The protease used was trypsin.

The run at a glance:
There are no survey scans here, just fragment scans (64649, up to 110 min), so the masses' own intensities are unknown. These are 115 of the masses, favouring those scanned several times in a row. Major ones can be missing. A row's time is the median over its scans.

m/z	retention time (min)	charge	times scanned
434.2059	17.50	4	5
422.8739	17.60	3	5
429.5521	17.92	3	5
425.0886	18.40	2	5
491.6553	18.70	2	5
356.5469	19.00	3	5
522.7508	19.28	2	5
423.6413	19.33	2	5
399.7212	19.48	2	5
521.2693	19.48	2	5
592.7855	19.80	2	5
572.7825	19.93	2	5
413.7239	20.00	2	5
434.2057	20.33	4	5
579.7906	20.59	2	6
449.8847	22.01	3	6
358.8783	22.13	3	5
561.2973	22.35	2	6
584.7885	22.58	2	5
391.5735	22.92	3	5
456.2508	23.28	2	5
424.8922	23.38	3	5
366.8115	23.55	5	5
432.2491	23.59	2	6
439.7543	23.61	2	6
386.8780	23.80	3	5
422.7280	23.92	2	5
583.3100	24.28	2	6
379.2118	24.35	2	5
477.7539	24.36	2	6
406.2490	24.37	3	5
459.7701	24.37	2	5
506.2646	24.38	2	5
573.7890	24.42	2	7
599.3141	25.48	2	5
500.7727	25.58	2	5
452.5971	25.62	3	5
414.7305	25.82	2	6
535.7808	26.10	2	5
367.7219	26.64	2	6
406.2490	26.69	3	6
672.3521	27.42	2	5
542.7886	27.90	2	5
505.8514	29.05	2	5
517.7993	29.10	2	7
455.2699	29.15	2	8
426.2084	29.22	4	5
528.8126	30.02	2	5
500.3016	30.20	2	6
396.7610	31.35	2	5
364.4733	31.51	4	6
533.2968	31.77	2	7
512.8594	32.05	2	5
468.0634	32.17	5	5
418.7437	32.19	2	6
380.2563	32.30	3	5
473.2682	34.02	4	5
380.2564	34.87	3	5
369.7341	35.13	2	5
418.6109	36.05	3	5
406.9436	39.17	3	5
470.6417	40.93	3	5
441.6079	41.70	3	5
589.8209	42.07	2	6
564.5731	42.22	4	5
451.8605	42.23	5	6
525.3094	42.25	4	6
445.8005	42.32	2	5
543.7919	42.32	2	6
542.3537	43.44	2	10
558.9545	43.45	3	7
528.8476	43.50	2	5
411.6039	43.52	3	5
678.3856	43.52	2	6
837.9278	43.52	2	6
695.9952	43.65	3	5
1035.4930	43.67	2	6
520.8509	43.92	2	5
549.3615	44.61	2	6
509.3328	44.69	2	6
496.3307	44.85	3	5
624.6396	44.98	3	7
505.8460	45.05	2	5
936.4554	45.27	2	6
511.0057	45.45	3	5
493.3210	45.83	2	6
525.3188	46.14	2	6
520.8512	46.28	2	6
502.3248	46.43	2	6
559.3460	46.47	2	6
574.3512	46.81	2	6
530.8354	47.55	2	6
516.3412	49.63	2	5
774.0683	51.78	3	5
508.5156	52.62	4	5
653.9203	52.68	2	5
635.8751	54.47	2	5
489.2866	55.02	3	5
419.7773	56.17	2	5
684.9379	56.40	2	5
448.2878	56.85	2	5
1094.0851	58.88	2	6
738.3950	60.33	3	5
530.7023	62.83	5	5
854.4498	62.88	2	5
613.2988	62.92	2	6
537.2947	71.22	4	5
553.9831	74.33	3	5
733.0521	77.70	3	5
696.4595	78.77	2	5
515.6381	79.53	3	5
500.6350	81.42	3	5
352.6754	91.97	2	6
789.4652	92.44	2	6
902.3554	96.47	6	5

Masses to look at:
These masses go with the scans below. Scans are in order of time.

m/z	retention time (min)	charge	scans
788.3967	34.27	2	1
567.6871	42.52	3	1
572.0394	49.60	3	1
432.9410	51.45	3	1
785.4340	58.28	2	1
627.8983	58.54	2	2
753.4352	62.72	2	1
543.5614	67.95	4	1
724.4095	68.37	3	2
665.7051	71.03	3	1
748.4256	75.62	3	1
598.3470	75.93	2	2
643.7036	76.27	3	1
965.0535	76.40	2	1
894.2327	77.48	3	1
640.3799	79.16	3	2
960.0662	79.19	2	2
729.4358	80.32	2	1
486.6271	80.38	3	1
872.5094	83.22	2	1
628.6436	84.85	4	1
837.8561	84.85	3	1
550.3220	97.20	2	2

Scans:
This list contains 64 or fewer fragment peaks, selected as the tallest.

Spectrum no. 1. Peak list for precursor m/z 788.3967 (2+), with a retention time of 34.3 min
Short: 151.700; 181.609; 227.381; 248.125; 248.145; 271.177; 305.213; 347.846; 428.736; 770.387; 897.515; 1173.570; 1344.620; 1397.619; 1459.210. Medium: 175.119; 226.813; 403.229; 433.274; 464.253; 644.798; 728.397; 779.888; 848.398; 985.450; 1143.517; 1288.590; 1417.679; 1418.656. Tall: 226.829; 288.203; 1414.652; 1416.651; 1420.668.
Assignments: 175.119 is y1, 288.203 is y2, 403.229 is y3, 848.398 is y7, 985.450 is y8, 1143.517 is y10, 433.274 is b1, 728.397 is b4, 428.736 is b5++, 464.253 is b6++, 1173.570 is b8, 1288.590 is b9, 644.798 is b9++, 271.177 is y2-NH3, 779.888 is prec-NH3++, 305.213 is whole tag
Plausible peptides:
1) [+304.2071]-QGTHQAMDDIR (99%)

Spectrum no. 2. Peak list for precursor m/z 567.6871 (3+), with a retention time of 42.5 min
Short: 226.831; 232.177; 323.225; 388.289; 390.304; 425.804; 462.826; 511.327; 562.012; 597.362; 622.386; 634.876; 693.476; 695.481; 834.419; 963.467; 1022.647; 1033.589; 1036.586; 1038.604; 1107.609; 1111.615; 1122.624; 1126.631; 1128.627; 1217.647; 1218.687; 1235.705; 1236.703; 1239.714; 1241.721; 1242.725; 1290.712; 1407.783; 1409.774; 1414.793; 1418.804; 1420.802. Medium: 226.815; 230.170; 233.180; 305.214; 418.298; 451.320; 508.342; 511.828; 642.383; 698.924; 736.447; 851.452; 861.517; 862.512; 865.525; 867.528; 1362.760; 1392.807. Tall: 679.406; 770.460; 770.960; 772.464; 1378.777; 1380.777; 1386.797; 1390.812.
Assignments: 451.320 is y1, 508.342 is y2, 622.386 is y3, 679.406 is y4, 851.452 is y6, 642.383 is y7++, 418.298 is b1, 425.804 is b2++, 1022.647 is b4, 511.828 is b4++, 597.362 is b6++, 390.304 is a1, 562.012 is prec-NH3+++, 305.214 is whole tag
Plausible peptides:
1) [+304.2071]-LK[+304.2071]GDGNGK[+304.2071] (99%)

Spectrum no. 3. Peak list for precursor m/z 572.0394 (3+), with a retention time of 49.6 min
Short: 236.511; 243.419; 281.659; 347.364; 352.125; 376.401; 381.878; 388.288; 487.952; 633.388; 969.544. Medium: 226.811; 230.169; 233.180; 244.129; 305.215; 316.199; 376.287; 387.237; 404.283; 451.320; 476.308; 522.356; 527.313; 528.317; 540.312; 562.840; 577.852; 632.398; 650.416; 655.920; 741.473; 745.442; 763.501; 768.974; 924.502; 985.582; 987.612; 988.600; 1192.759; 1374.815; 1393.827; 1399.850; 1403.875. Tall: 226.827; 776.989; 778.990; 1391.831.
Assignments: 451.320 is y1, 522.356 is y2, 650.416 is y3, 763.501 is y4, 655.920 is y6++, 404.283 is b1, 476.308 is b3++, 1192.759 is b5, 632.398 is b6++, 633.388 is y3-NH3, 376.287 is a1, 305.215 is whole tag
Plausible peptides:
1) [+304.2071]-VK[+304.2071]DIQAK[+304.2071] (99%)

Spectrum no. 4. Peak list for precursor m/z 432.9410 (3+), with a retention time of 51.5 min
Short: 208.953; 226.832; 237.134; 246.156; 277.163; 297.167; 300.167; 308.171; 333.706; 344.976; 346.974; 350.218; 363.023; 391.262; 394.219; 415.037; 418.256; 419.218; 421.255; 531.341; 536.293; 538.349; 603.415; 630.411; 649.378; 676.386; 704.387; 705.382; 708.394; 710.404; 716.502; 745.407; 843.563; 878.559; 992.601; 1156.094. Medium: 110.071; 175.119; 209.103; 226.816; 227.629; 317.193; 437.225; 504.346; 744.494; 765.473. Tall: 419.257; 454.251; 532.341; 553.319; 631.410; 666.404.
Assignments: 175.119 is y1, 246.156 is y2, 317.193 is y3, 454.251 is y4, 227.629 is y4++, 553.319 is y5, 277.163 is y5++, 666.404 is y6, 333.706 is y6++, 765.473 is y7, 878.559 is y8, 419.257 is b1, 532.341 is b2, 631.410 is b3, 744.494 is b4, 843.563 is b5, 300.167 is y3-NH3, 437.225 is y4-NH3, 536.293 is y5-NH3, 649.378 is y6-NH3, 391.262 is a1, 504.346 is a2, 603.415 is a3, 716.502 is a4, 209.103 is int HA, 237.134 is int VH, 308.171 is int VHA, 350.218 is int LVH, 421.255 is int LVHA, 110.071 is imm(H)
Plausible peptides:
1) [+304.2071]-NLVLVHAAR (99%)

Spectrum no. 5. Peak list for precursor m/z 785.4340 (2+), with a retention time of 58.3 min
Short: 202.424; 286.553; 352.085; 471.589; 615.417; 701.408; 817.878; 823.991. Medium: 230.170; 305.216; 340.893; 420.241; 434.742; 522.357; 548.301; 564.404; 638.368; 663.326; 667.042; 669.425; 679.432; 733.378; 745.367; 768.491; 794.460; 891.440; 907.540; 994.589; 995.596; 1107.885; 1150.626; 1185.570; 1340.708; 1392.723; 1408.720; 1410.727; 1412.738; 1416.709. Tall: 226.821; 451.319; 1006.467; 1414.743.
Assignments: 451.319 is y1, 564.404 is y2, 679.432 is y3, 794.460 is y4, 907.540 is y5, 1150.626 is y8, 420.241 is b1, 548.301 is b3, 663.326 is b4, 891.440 is b6, 1006.467 is b7, 305.216 is whole tag
Plausible peptides:
1) [+304.2071]-DGADIDDLK[+304.2071] (99%)

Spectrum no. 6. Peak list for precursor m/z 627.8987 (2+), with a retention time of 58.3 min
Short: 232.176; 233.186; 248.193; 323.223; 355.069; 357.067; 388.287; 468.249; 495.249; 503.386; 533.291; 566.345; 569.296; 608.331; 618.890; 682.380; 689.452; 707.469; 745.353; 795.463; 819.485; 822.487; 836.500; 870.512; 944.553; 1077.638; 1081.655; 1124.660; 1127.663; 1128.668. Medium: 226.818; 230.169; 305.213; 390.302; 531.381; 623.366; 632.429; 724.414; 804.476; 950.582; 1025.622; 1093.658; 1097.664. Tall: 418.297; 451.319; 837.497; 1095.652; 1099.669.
Assignments: nothing assigned
Plausible peptides: unknown

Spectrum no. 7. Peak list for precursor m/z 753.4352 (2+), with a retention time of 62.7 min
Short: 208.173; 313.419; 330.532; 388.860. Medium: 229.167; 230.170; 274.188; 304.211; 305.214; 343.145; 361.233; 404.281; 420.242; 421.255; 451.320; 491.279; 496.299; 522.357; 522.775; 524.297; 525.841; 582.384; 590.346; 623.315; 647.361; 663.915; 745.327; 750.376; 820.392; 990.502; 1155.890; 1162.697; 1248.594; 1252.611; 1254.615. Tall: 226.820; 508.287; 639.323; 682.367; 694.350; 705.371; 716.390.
Assignments: nothing assigned
Plausible peptides: no confident match

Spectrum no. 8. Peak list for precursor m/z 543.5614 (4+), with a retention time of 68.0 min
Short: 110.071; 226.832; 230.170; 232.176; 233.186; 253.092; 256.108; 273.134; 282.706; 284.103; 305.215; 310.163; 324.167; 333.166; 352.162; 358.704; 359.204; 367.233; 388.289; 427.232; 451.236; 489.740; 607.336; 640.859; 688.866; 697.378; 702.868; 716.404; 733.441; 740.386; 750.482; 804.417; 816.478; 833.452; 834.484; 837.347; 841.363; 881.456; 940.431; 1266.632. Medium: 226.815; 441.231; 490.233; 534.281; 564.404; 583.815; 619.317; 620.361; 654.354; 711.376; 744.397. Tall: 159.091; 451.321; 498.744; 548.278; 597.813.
Assignments: 451.321 is y1, 564.404 is y2, 282.706 is y2++, 750.482 is y3, 607.336 is b3, 744.397 is b4, 881.456 is b5, 441.231 is b5++, 498.744 is b6++, 548.278 is b7++, 597.813 is b8++, 654.354 is b9++, 711.376 is b10++, 804.417 is b11++, 367.233 is y3-NH3++, 489.740 is b6-H2O++, 490.233 is b6-NH3++, 702.868 is b10-NH3++, 716.404 is a4, 253.092 is int HD, 352.162 is int HDV, 110.071 is imm(H), 159.091 is imm(W), 305.215 is whole tag
Plausible peptides:
1) [+304.2071]-TSNHHDVVLNWLK[+304.2071] (99%)

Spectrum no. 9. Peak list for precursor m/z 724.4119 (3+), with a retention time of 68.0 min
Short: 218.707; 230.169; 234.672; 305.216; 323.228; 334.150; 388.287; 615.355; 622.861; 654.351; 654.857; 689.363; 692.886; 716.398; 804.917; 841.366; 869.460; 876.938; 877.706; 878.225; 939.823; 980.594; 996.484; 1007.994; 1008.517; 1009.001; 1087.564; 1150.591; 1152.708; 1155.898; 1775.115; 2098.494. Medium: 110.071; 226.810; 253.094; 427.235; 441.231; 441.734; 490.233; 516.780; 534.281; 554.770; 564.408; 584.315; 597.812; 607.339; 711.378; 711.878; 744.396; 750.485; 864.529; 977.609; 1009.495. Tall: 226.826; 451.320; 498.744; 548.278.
The same neutral mass as scan 8, in a different charge state and at about the same time. Recurring here: that scan's b6++, b7++, b8++, b9++, b10++, y1, y2 and y3.
Assignments: 451.320 is y1, 564.408 is y2, 750.485 is y3, 864.529 is y4, 977.609 is y5, 607.339 is b3, 744.396 is b4, 441.231 is b5++, 996.484 is b6, 498.744 is b6++, 548.278 is b7++, 597.812 is b8++, 654.351 is b9++, 711.378 is b10++, 490.233 is b6-NH3++, 716.398 is a4, 253.094 is int HD, 110.071 is imm(H), 305.216 is whole tag, 711.878 is b10++ isotope
Plausible peptides:
1) [+304.2071]-TSNHHDVVLNWLK[+304.2071] (99%)

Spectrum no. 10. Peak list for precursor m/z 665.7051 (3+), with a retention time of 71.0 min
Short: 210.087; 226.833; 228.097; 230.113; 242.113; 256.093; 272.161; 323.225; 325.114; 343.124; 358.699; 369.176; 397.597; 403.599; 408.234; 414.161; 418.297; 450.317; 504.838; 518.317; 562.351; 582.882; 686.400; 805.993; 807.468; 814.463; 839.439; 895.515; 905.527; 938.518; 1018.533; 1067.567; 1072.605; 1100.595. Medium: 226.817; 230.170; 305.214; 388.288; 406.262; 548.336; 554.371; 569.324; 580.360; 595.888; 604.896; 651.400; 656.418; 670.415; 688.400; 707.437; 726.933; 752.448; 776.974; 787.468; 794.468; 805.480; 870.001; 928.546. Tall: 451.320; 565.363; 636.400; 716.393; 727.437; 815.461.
Assignments: 451.320 is y1, 565.363 is y2, 636.400 is y3, 707.437 is y4, 794.468 is y5, 895.515 is y6, 1067.567 is y8, 406.262 is b1, 569.324 is b2, 716.393 is b3, 815.461 is b4, 928.546 is b5, 1100.595 is b7, 548.336 is y2-NH3, 688.400 is a3, 787.468 is a4, 1072.605 is a7, 230.113 is int SAA, 305.214 is whole tag
Plausible peptides:
1) [+304.2071]-TYFVLN[+0.9840]GTSAANK[+304.2071] (90%)

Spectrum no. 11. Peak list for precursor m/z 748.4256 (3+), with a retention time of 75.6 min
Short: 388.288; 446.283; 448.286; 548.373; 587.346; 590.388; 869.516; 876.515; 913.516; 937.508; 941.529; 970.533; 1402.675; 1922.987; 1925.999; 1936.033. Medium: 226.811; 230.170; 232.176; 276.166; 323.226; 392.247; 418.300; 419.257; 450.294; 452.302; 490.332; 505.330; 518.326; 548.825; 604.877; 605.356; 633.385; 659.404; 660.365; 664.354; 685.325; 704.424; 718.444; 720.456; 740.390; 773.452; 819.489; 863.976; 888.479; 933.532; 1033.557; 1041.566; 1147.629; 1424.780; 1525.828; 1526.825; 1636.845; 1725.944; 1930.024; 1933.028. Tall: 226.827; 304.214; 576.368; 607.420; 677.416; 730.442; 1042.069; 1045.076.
Assignments: 607.420 is y2, 304.214 is y2++, 869.516 is y4, 548.825 is y6++, 1424.780 is y10, 1525.828 is y11, 1725.944 is y13, 419.257 is b1, 518.326 is b2, 605.356 is b3, 718.444 is b4, 819.489 is b5, 876.515 is b6, 933.532 is b7, 1147.629 is b9, 1636.845 is b13, 590.388 is y2-NH3, 587.346 is b3-H2O, 490.332 is a2, 1526.825 is y11 isotope
Plausible peptides:
1) [+304.2071]-NVSLTGGVDNLFDK[+304.2071]R (99%)

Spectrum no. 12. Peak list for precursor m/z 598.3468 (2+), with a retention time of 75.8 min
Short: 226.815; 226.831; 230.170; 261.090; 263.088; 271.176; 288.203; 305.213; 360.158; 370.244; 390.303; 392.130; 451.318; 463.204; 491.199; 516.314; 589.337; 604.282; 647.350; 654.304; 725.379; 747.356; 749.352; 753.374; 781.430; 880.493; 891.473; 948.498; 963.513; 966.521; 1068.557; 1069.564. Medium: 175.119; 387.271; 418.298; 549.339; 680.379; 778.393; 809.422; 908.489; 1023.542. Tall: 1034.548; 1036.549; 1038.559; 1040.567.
Assignments: 175.119 is y1, 288.203 is y2, 387.271 is y3, 516.314 is y4, 647.350 is y5, 778.393 is y6, 418.298 is b1, 549.339 is b2, 680.379 is b3, 809.422 is b4, 908.489 is b5, 271.176 is y2-NH3, 370.244 is y3-NH3, 390.303 is a1, 781.430 is a4, 880.493 is a5, 589.337 is prec-H2O++, 360.158 is int MEV, 392.130 is int MME, 491.199 is int MMEV, 305.213 is whole tag
Plausible peptides:
1) [+304.2071]-IMMEVIR (99%)

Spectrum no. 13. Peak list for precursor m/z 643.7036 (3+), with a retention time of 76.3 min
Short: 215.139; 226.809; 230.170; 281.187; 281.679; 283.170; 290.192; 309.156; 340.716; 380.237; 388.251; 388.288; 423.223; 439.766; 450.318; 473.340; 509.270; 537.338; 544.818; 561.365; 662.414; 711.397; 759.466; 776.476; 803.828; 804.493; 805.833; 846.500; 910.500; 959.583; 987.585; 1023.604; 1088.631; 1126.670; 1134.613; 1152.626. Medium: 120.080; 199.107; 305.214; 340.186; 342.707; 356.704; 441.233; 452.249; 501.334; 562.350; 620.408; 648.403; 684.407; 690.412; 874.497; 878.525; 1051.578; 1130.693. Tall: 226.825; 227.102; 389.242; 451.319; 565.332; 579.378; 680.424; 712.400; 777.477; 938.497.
Assignments: 451.319 is y1, 579.378 is y2, 290.192 is y2++, 680.424 is y3, 340.716 is y3++, 777.477 is y4, 389.242 is y4++, 878.525 is y5, 439.766 is y5++, 452.249 is b1, 565.332 is b2, 712.400 is b3, 938.497 is b5, 1051.578 is b6, 1152.626 is b7, 561.365 is y2-H2O, 562.350 is y2-NH3, 281.679 is y2-NH3++, 662.414 is y3-H2O, 759.466 is y4-H2O, 380.237 is y4-H2O++, 501.334 is b2-CH4SO, 648.403 is b3-CH4SO, 874.497 is b5-CH4SO, 987.585 is b6-CH4SO, 1088.631 is b7-CH4SO, 1134.613 is b7-H2O, 537.338 is a2, 684.407 is a3, 910.500 is a5, 199.107 is int TP, 215.139 is int IT, 227.102 is int PE, 340.186 is int PEI, 441.233 is int PEIT, 120.080 is imm(F), 305.214 is whole tag
Plausible peptides:
1) [+304.2071]-M[+15.9949]LFPEITPTQK[+304.2071] (99%)

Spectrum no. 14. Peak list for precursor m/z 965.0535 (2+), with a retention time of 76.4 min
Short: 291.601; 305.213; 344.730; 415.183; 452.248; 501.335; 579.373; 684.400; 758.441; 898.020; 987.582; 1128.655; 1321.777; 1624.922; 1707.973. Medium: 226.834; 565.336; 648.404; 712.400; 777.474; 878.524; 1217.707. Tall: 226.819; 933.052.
Same neutral mass as scan 13, in a different charge state and at about the same time. The peaks in common include that scan's b1, b2, b3, y2, y4 and y5.
Assignments: 579.373 is y2, 777.474 is y4, 878.524 is y5, 1217.707 is y8, 452.248 is b1, 565.336 is b2, 712.400 is b3, 501.335 is b2-CH4SO, 648.404 is b3-CH4SO, 987.582 is b6-CH4SO, 684.400 is a3, 933.052 is prec-CH4SO++, 305.213 is whole tag
Plausible peptides:
1) [+304.2071]-M[+15.9949]LFPEITPTQK[+304.2071] (99%)

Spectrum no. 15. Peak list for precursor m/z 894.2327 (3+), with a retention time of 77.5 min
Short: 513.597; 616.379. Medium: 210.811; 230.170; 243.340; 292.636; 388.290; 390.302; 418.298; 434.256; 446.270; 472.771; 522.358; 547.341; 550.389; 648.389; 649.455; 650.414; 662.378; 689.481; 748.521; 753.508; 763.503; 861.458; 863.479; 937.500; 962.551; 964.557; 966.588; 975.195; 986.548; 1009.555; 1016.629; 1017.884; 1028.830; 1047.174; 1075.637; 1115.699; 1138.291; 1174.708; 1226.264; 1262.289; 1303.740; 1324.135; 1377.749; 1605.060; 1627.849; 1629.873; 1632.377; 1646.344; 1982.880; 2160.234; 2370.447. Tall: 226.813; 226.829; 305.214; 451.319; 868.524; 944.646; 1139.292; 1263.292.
Assignments: nothing assigned
Plausible peptides: no reliable match

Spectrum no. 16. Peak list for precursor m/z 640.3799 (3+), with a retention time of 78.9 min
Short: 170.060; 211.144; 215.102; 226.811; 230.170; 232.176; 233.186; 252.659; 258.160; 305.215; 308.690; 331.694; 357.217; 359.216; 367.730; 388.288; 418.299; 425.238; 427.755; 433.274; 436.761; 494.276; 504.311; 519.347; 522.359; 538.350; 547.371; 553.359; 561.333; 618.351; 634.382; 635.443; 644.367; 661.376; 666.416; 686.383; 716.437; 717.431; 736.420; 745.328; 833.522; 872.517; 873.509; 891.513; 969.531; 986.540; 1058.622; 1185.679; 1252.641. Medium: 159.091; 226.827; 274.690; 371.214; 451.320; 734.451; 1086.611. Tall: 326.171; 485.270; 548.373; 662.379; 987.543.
Assignments: 451.320 is y1, 548.373 is y2, 274.690 is y2++, 734.451 is y3, 367.730 is y3++, 833.522 is y4, 433.274 is b1, 504.311 is b2, 561.333 is b3, 662.379 is b4, 872.517 is b6, 987.543 is b7, 1086.611 is b8, 1185.679 is b9, 717.431 is y3-NH3, 359.216 is y3-NH3++, 644.367 is b4-H2O, 969.531 is b7-H2O, 1058.622 is a8, 634.382 is prec-H2O+++, 211.144 is int PI, 215.102 is int DV, 326.171 is int PID, 425.238 is int PIDV, 159.091 is imm(W), 305.215 is whole tag
Plausible peptides:
1) [+304.2071]-QAGTPIDVVWPK[+304.2071] (99%)

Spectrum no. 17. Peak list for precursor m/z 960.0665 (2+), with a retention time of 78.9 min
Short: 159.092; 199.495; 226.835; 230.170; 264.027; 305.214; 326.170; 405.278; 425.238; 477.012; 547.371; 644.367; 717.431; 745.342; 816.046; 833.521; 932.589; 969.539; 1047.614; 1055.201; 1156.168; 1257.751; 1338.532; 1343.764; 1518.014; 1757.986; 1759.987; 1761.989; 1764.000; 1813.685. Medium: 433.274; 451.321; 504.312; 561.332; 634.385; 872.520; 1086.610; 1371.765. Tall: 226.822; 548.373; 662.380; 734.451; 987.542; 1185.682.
Same neutral mass as scan 16, at another charge and at about the same time. Recurring here: that scan's b6, b7, b8, b9, y1, y2, y3 and y4.
Assignments: 451.321 is y1, 548.373 is y2, 734.451 is y3, 833.521 is y4, 932.589 is y5, 1047.614 is y6, 1257.751 is y8, 433.274 is b1, 504.312 is b2, 561.332 is b3, 662.380 is b4, 872.520 is b6, 987.542 is b7, 1086.610 is b8, 1185.682 is b9, 1371.765 is b10, 717.431 is y3-NH3, 644.367 is b4-H2O, 969.539 is b7-H2O, 405.278 is a1, 634.385 is a4, 1343.764 is a10, 326.170 is int PID, 425.238 is int PIDV, 159.092 is imm(W), 305.214 is whole tag
Plausible peptides:
1) [+304.2071]-QAGTPIDVVWPK[+304.2071] (99%)

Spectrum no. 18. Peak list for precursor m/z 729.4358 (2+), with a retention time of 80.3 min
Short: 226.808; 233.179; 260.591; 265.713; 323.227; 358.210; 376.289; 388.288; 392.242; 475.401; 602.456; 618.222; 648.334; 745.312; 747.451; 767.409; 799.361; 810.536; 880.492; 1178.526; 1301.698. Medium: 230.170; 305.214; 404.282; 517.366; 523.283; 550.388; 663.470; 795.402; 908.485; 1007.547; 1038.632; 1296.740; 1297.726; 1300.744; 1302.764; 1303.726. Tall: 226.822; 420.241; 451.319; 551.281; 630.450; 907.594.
Assignments: 451.319 is y1, 550.388 is y2, 663.470 is y3, 810.536 is y4, 907.594 is y5, 1038.632 is y6, 420.241 is b1, 551.281 is b2, 648.334 is b3, 795.402 is b4, 908.485 is b5, 1007.547 is b6, 392.242 is a1, 523.283 is a2, 767.409 is a4, 880.492 is a5, 358.210 is int PFL, 305.214 is whole tag
Plausible peptides:
1) [+304.2071]-DMPFLVK[+304.2071] (99%)

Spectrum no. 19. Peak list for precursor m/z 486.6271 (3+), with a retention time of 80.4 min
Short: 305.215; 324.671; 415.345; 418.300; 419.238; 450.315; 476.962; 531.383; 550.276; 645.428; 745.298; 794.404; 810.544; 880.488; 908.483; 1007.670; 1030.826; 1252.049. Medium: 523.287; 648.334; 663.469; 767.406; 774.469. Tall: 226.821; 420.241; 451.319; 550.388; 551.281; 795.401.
Same neutral mass as scan 18, in a different charge state and at about the same time. Recurring here: scan 18's b2, b3, b4, b5, y1, y2, y3 and y4.
Assignments: 451.319 is y1, 550.388 is y2, 663.469 is y3, 810.544 is y4, 420.241 is b1, 551.281 is b2, 648.334 is b3, 795.401 is b4, 908.483 is b5, 523.287 is a2, 767.406 is a4, 880.488 is a5, 305.215 is whole tag
Plausible peptides:
1) [+304.2071]-DMPFLVK[+304.2071] (99%)

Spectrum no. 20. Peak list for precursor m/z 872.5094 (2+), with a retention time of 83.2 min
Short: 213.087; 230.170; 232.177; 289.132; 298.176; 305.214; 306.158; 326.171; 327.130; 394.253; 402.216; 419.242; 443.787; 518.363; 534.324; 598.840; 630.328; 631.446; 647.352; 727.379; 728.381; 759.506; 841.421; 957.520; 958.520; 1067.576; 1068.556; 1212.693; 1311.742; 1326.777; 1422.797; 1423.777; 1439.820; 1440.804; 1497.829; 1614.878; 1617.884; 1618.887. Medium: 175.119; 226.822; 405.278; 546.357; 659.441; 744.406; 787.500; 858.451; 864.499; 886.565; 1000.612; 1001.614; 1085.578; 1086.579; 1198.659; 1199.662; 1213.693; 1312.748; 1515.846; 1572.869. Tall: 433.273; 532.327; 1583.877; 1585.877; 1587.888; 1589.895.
Assignments: 175.119 is y1, 306.158 is y2, 419.242 is y3, 532.327 is y4, 647.352 is y5, 744.406 is y6, 858.451 is y7, 957.520 is y8, 1085.578 is y9, 1198.659 is y10, 1311.742 is y11, 433.273 is b1, 546.357 is b2, 659.441 is b3, 787.500 is b4, 886.565 is b5, 1000.612 is b6, 1212.693 is b8, 289.132 is y2-NH3, 402.216 is y3-NH3, 630.328 is y5-NH3, 727.379 is y6-NH3, 841.421 is y7-NH3, 1067.576 is y9-H2O, 1068.556 is y9-NH3, 405.278 is a1, 518.363 is a2, 631.446 is a3, 759.506 is a4, 213.087 is int PD, 326.171 is int PDI, 327.130 is int NPD, 305.214 is whole tag, 958.520 is y8 isotope, 1001.614 is b6 isotope, 1213.693 is b8 isotope
Plausible peptides:
1) [+304.2071]-QLIQVNPDILMR (99%)

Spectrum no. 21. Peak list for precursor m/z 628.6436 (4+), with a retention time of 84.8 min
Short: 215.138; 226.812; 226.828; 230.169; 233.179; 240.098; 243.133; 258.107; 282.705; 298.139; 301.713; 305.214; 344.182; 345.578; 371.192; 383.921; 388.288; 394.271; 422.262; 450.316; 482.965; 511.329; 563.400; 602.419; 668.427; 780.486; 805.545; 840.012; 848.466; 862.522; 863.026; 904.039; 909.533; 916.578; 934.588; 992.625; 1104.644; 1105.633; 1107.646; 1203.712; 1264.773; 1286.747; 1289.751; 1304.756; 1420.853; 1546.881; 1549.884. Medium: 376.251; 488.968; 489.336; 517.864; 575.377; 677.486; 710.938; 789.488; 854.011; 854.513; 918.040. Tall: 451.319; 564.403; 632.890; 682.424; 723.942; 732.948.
Assignments: 451.319 is y1, 564.403 is y2, 282.705 is y2++, 677.486 is y3, 805.545 is y4, 934.588 is y5, 376.251 is b1, 489.336 is b2, 602.419 is b3, 517.864 is b4++, 575.377 is b5++, 1264.773 is b6, 632.890 is b6++, 682.424 is b7++, 732.948 is b8++, 789.488 is b9++, 854.011 is b10++, 918.040 is b11++, 916.578 is y5-H2O, 723.942 is b8-H2O++, 780.486 is b9-H2O++, 909.533 is b11-NH3++, 215.138 is int TL, 240.098 is int EQ-H2O, 243.133 is int LE, 258.107 is int EQ, 344.182 is int TLE, 371.192 is int LEQ, 305.214 is whole tag, 854.513 is b10++ isotope
Plausible peptides:
1) [+304.2071]-ALLK[+304.2071]DDVTLEQIIK[+304.2071] (99%)

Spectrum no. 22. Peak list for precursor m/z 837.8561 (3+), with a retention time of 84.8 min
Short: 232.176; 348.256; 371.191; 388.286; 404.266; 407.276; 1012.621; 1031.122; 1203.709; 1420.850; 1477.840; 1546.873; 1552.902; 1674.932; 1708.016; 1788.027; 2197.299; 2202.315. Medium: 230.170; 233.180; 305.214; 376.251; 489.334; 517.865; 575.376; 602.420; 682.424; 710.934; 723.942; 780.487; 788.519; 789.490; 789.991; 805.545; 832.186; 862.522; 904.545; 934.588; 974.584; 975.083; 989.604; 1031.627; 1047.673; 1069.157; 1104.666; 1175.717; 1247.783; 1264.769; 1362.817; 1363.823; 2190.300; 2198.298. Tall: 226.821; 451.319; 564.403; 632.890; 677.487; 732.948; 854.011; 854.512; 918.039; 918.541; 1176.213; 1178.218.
Same neutral mass as scan 21, in a different charge state and at about the same time. Recurring here: scan 21's b9++, b10++, b11++, y1, y2, y3, y4 and y5.
Assignments: 451.319 is y1, 564.403 is y2, 677.487 is y3, 805.545 is y4, 934.588 is y5, 1047.673 is y6, 1247.783 is y8, 1362.817 is y9, 1477.840 is y10, 376.251 is b1, 489.334 is b2, 602.420 is b3, 517.865 is b4++, 575.376 is b5++, 1264.769 is b6, 632.890 is b6++, 682.424 is b7++, 732.948 is b8++, 789.490 is b9++, 854.011 is b10++, 918.039 is b11++, 974.584 is b12++, 1031.122 is b13++, 788.519 is y4-NH3, 723.942 is b8-H2O++, 780.487 is b9-H2O++, 348.256 is a1, 832.186 is prec-NH3+++, 371.191 is int LEQ, 305.214 is whole tag, 789.991 is b9++ isotope, 854.512 is b10++ isotope, 918.541 is b11++ isotope, 975.083 is b12++ isotope, 1031.627 is b13++ isotope, 1363.823 is y9 isotope
Plausible peptides:
1) [+304.2071]-ALLK[+304.2071]DDVTLEQIIK[+304.2071] (99%)

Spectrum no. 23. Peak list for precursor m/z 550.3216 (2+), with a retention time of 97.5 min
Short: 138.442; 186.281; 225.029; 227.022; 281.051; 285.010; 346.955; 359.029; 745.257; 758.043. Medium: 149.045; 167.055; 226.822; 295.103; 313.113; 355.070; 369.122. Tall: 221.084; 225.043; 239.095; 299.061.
Assignments: nothing assigned
Plausible peptides: unassigned

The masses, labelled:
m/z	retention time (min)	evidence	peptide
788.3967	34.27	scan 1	[+304.2071]-QGTHQAMDDIR
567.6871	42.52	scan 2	[+304.2071]-LK[+304.2071]GDGNGK[+304.2071]
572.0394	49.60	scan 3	[+304.2071]-VK[+304.2071]DIQAK[+304.2071]
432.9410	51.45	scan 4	[+304.2071]-NLVLVHAAR
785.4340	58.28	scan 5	[+304.2071]-DGADIDDLK[+304.2071]
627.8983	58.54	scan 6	not assigned
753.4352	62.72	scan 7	not assigned
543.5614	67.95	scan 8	[+304.2071]-TSNHHDVVLNWLK[+304.2071]
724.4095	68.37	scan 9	[+304.2071]-TSNHHDVVLNWLK[+304.2071]
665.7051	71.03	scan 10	[+304.2071]-TYFVLN[+0.9840]GTSAANK[+304.2071]
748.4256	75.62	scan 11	[+304.2071]-NVSLTGGVDNLFDK[+304.2071]R
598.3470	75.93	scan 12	[+304.2071]-IMMEVIR
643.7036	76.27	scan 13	[+304.2071]-M[+15.9949]LFPEITPTQK[+304.2071]
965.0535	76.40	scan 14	[+304.2071]-M[+15.9949]LFPEITPTQK[+304.2071]
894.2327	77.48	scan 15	not assigned
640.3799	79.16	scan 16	[+304.2071]-QAGTPIDVVWPK[+304.2071]
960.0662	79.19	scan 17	[+304.2071]-QAGTPIDVVWPK[+304.2071]
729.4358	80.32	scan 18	[+304.2071]-DMPFLVK[+304.2071]
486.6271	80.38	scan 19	[+304.2071]-DMPFLVK[+304.2071]
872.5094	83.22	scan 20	[+304.2071]-QLIQVNPDILMR
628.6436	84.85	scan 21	[+304.2071]-ALLK[+304.2071]DDVTLEQIIK[+304.2071]
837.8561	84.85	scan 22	[+304.2071]-ALLK[+304.2071]DDVTLEQIIK[+304.2071]
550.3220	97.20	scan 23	not assigned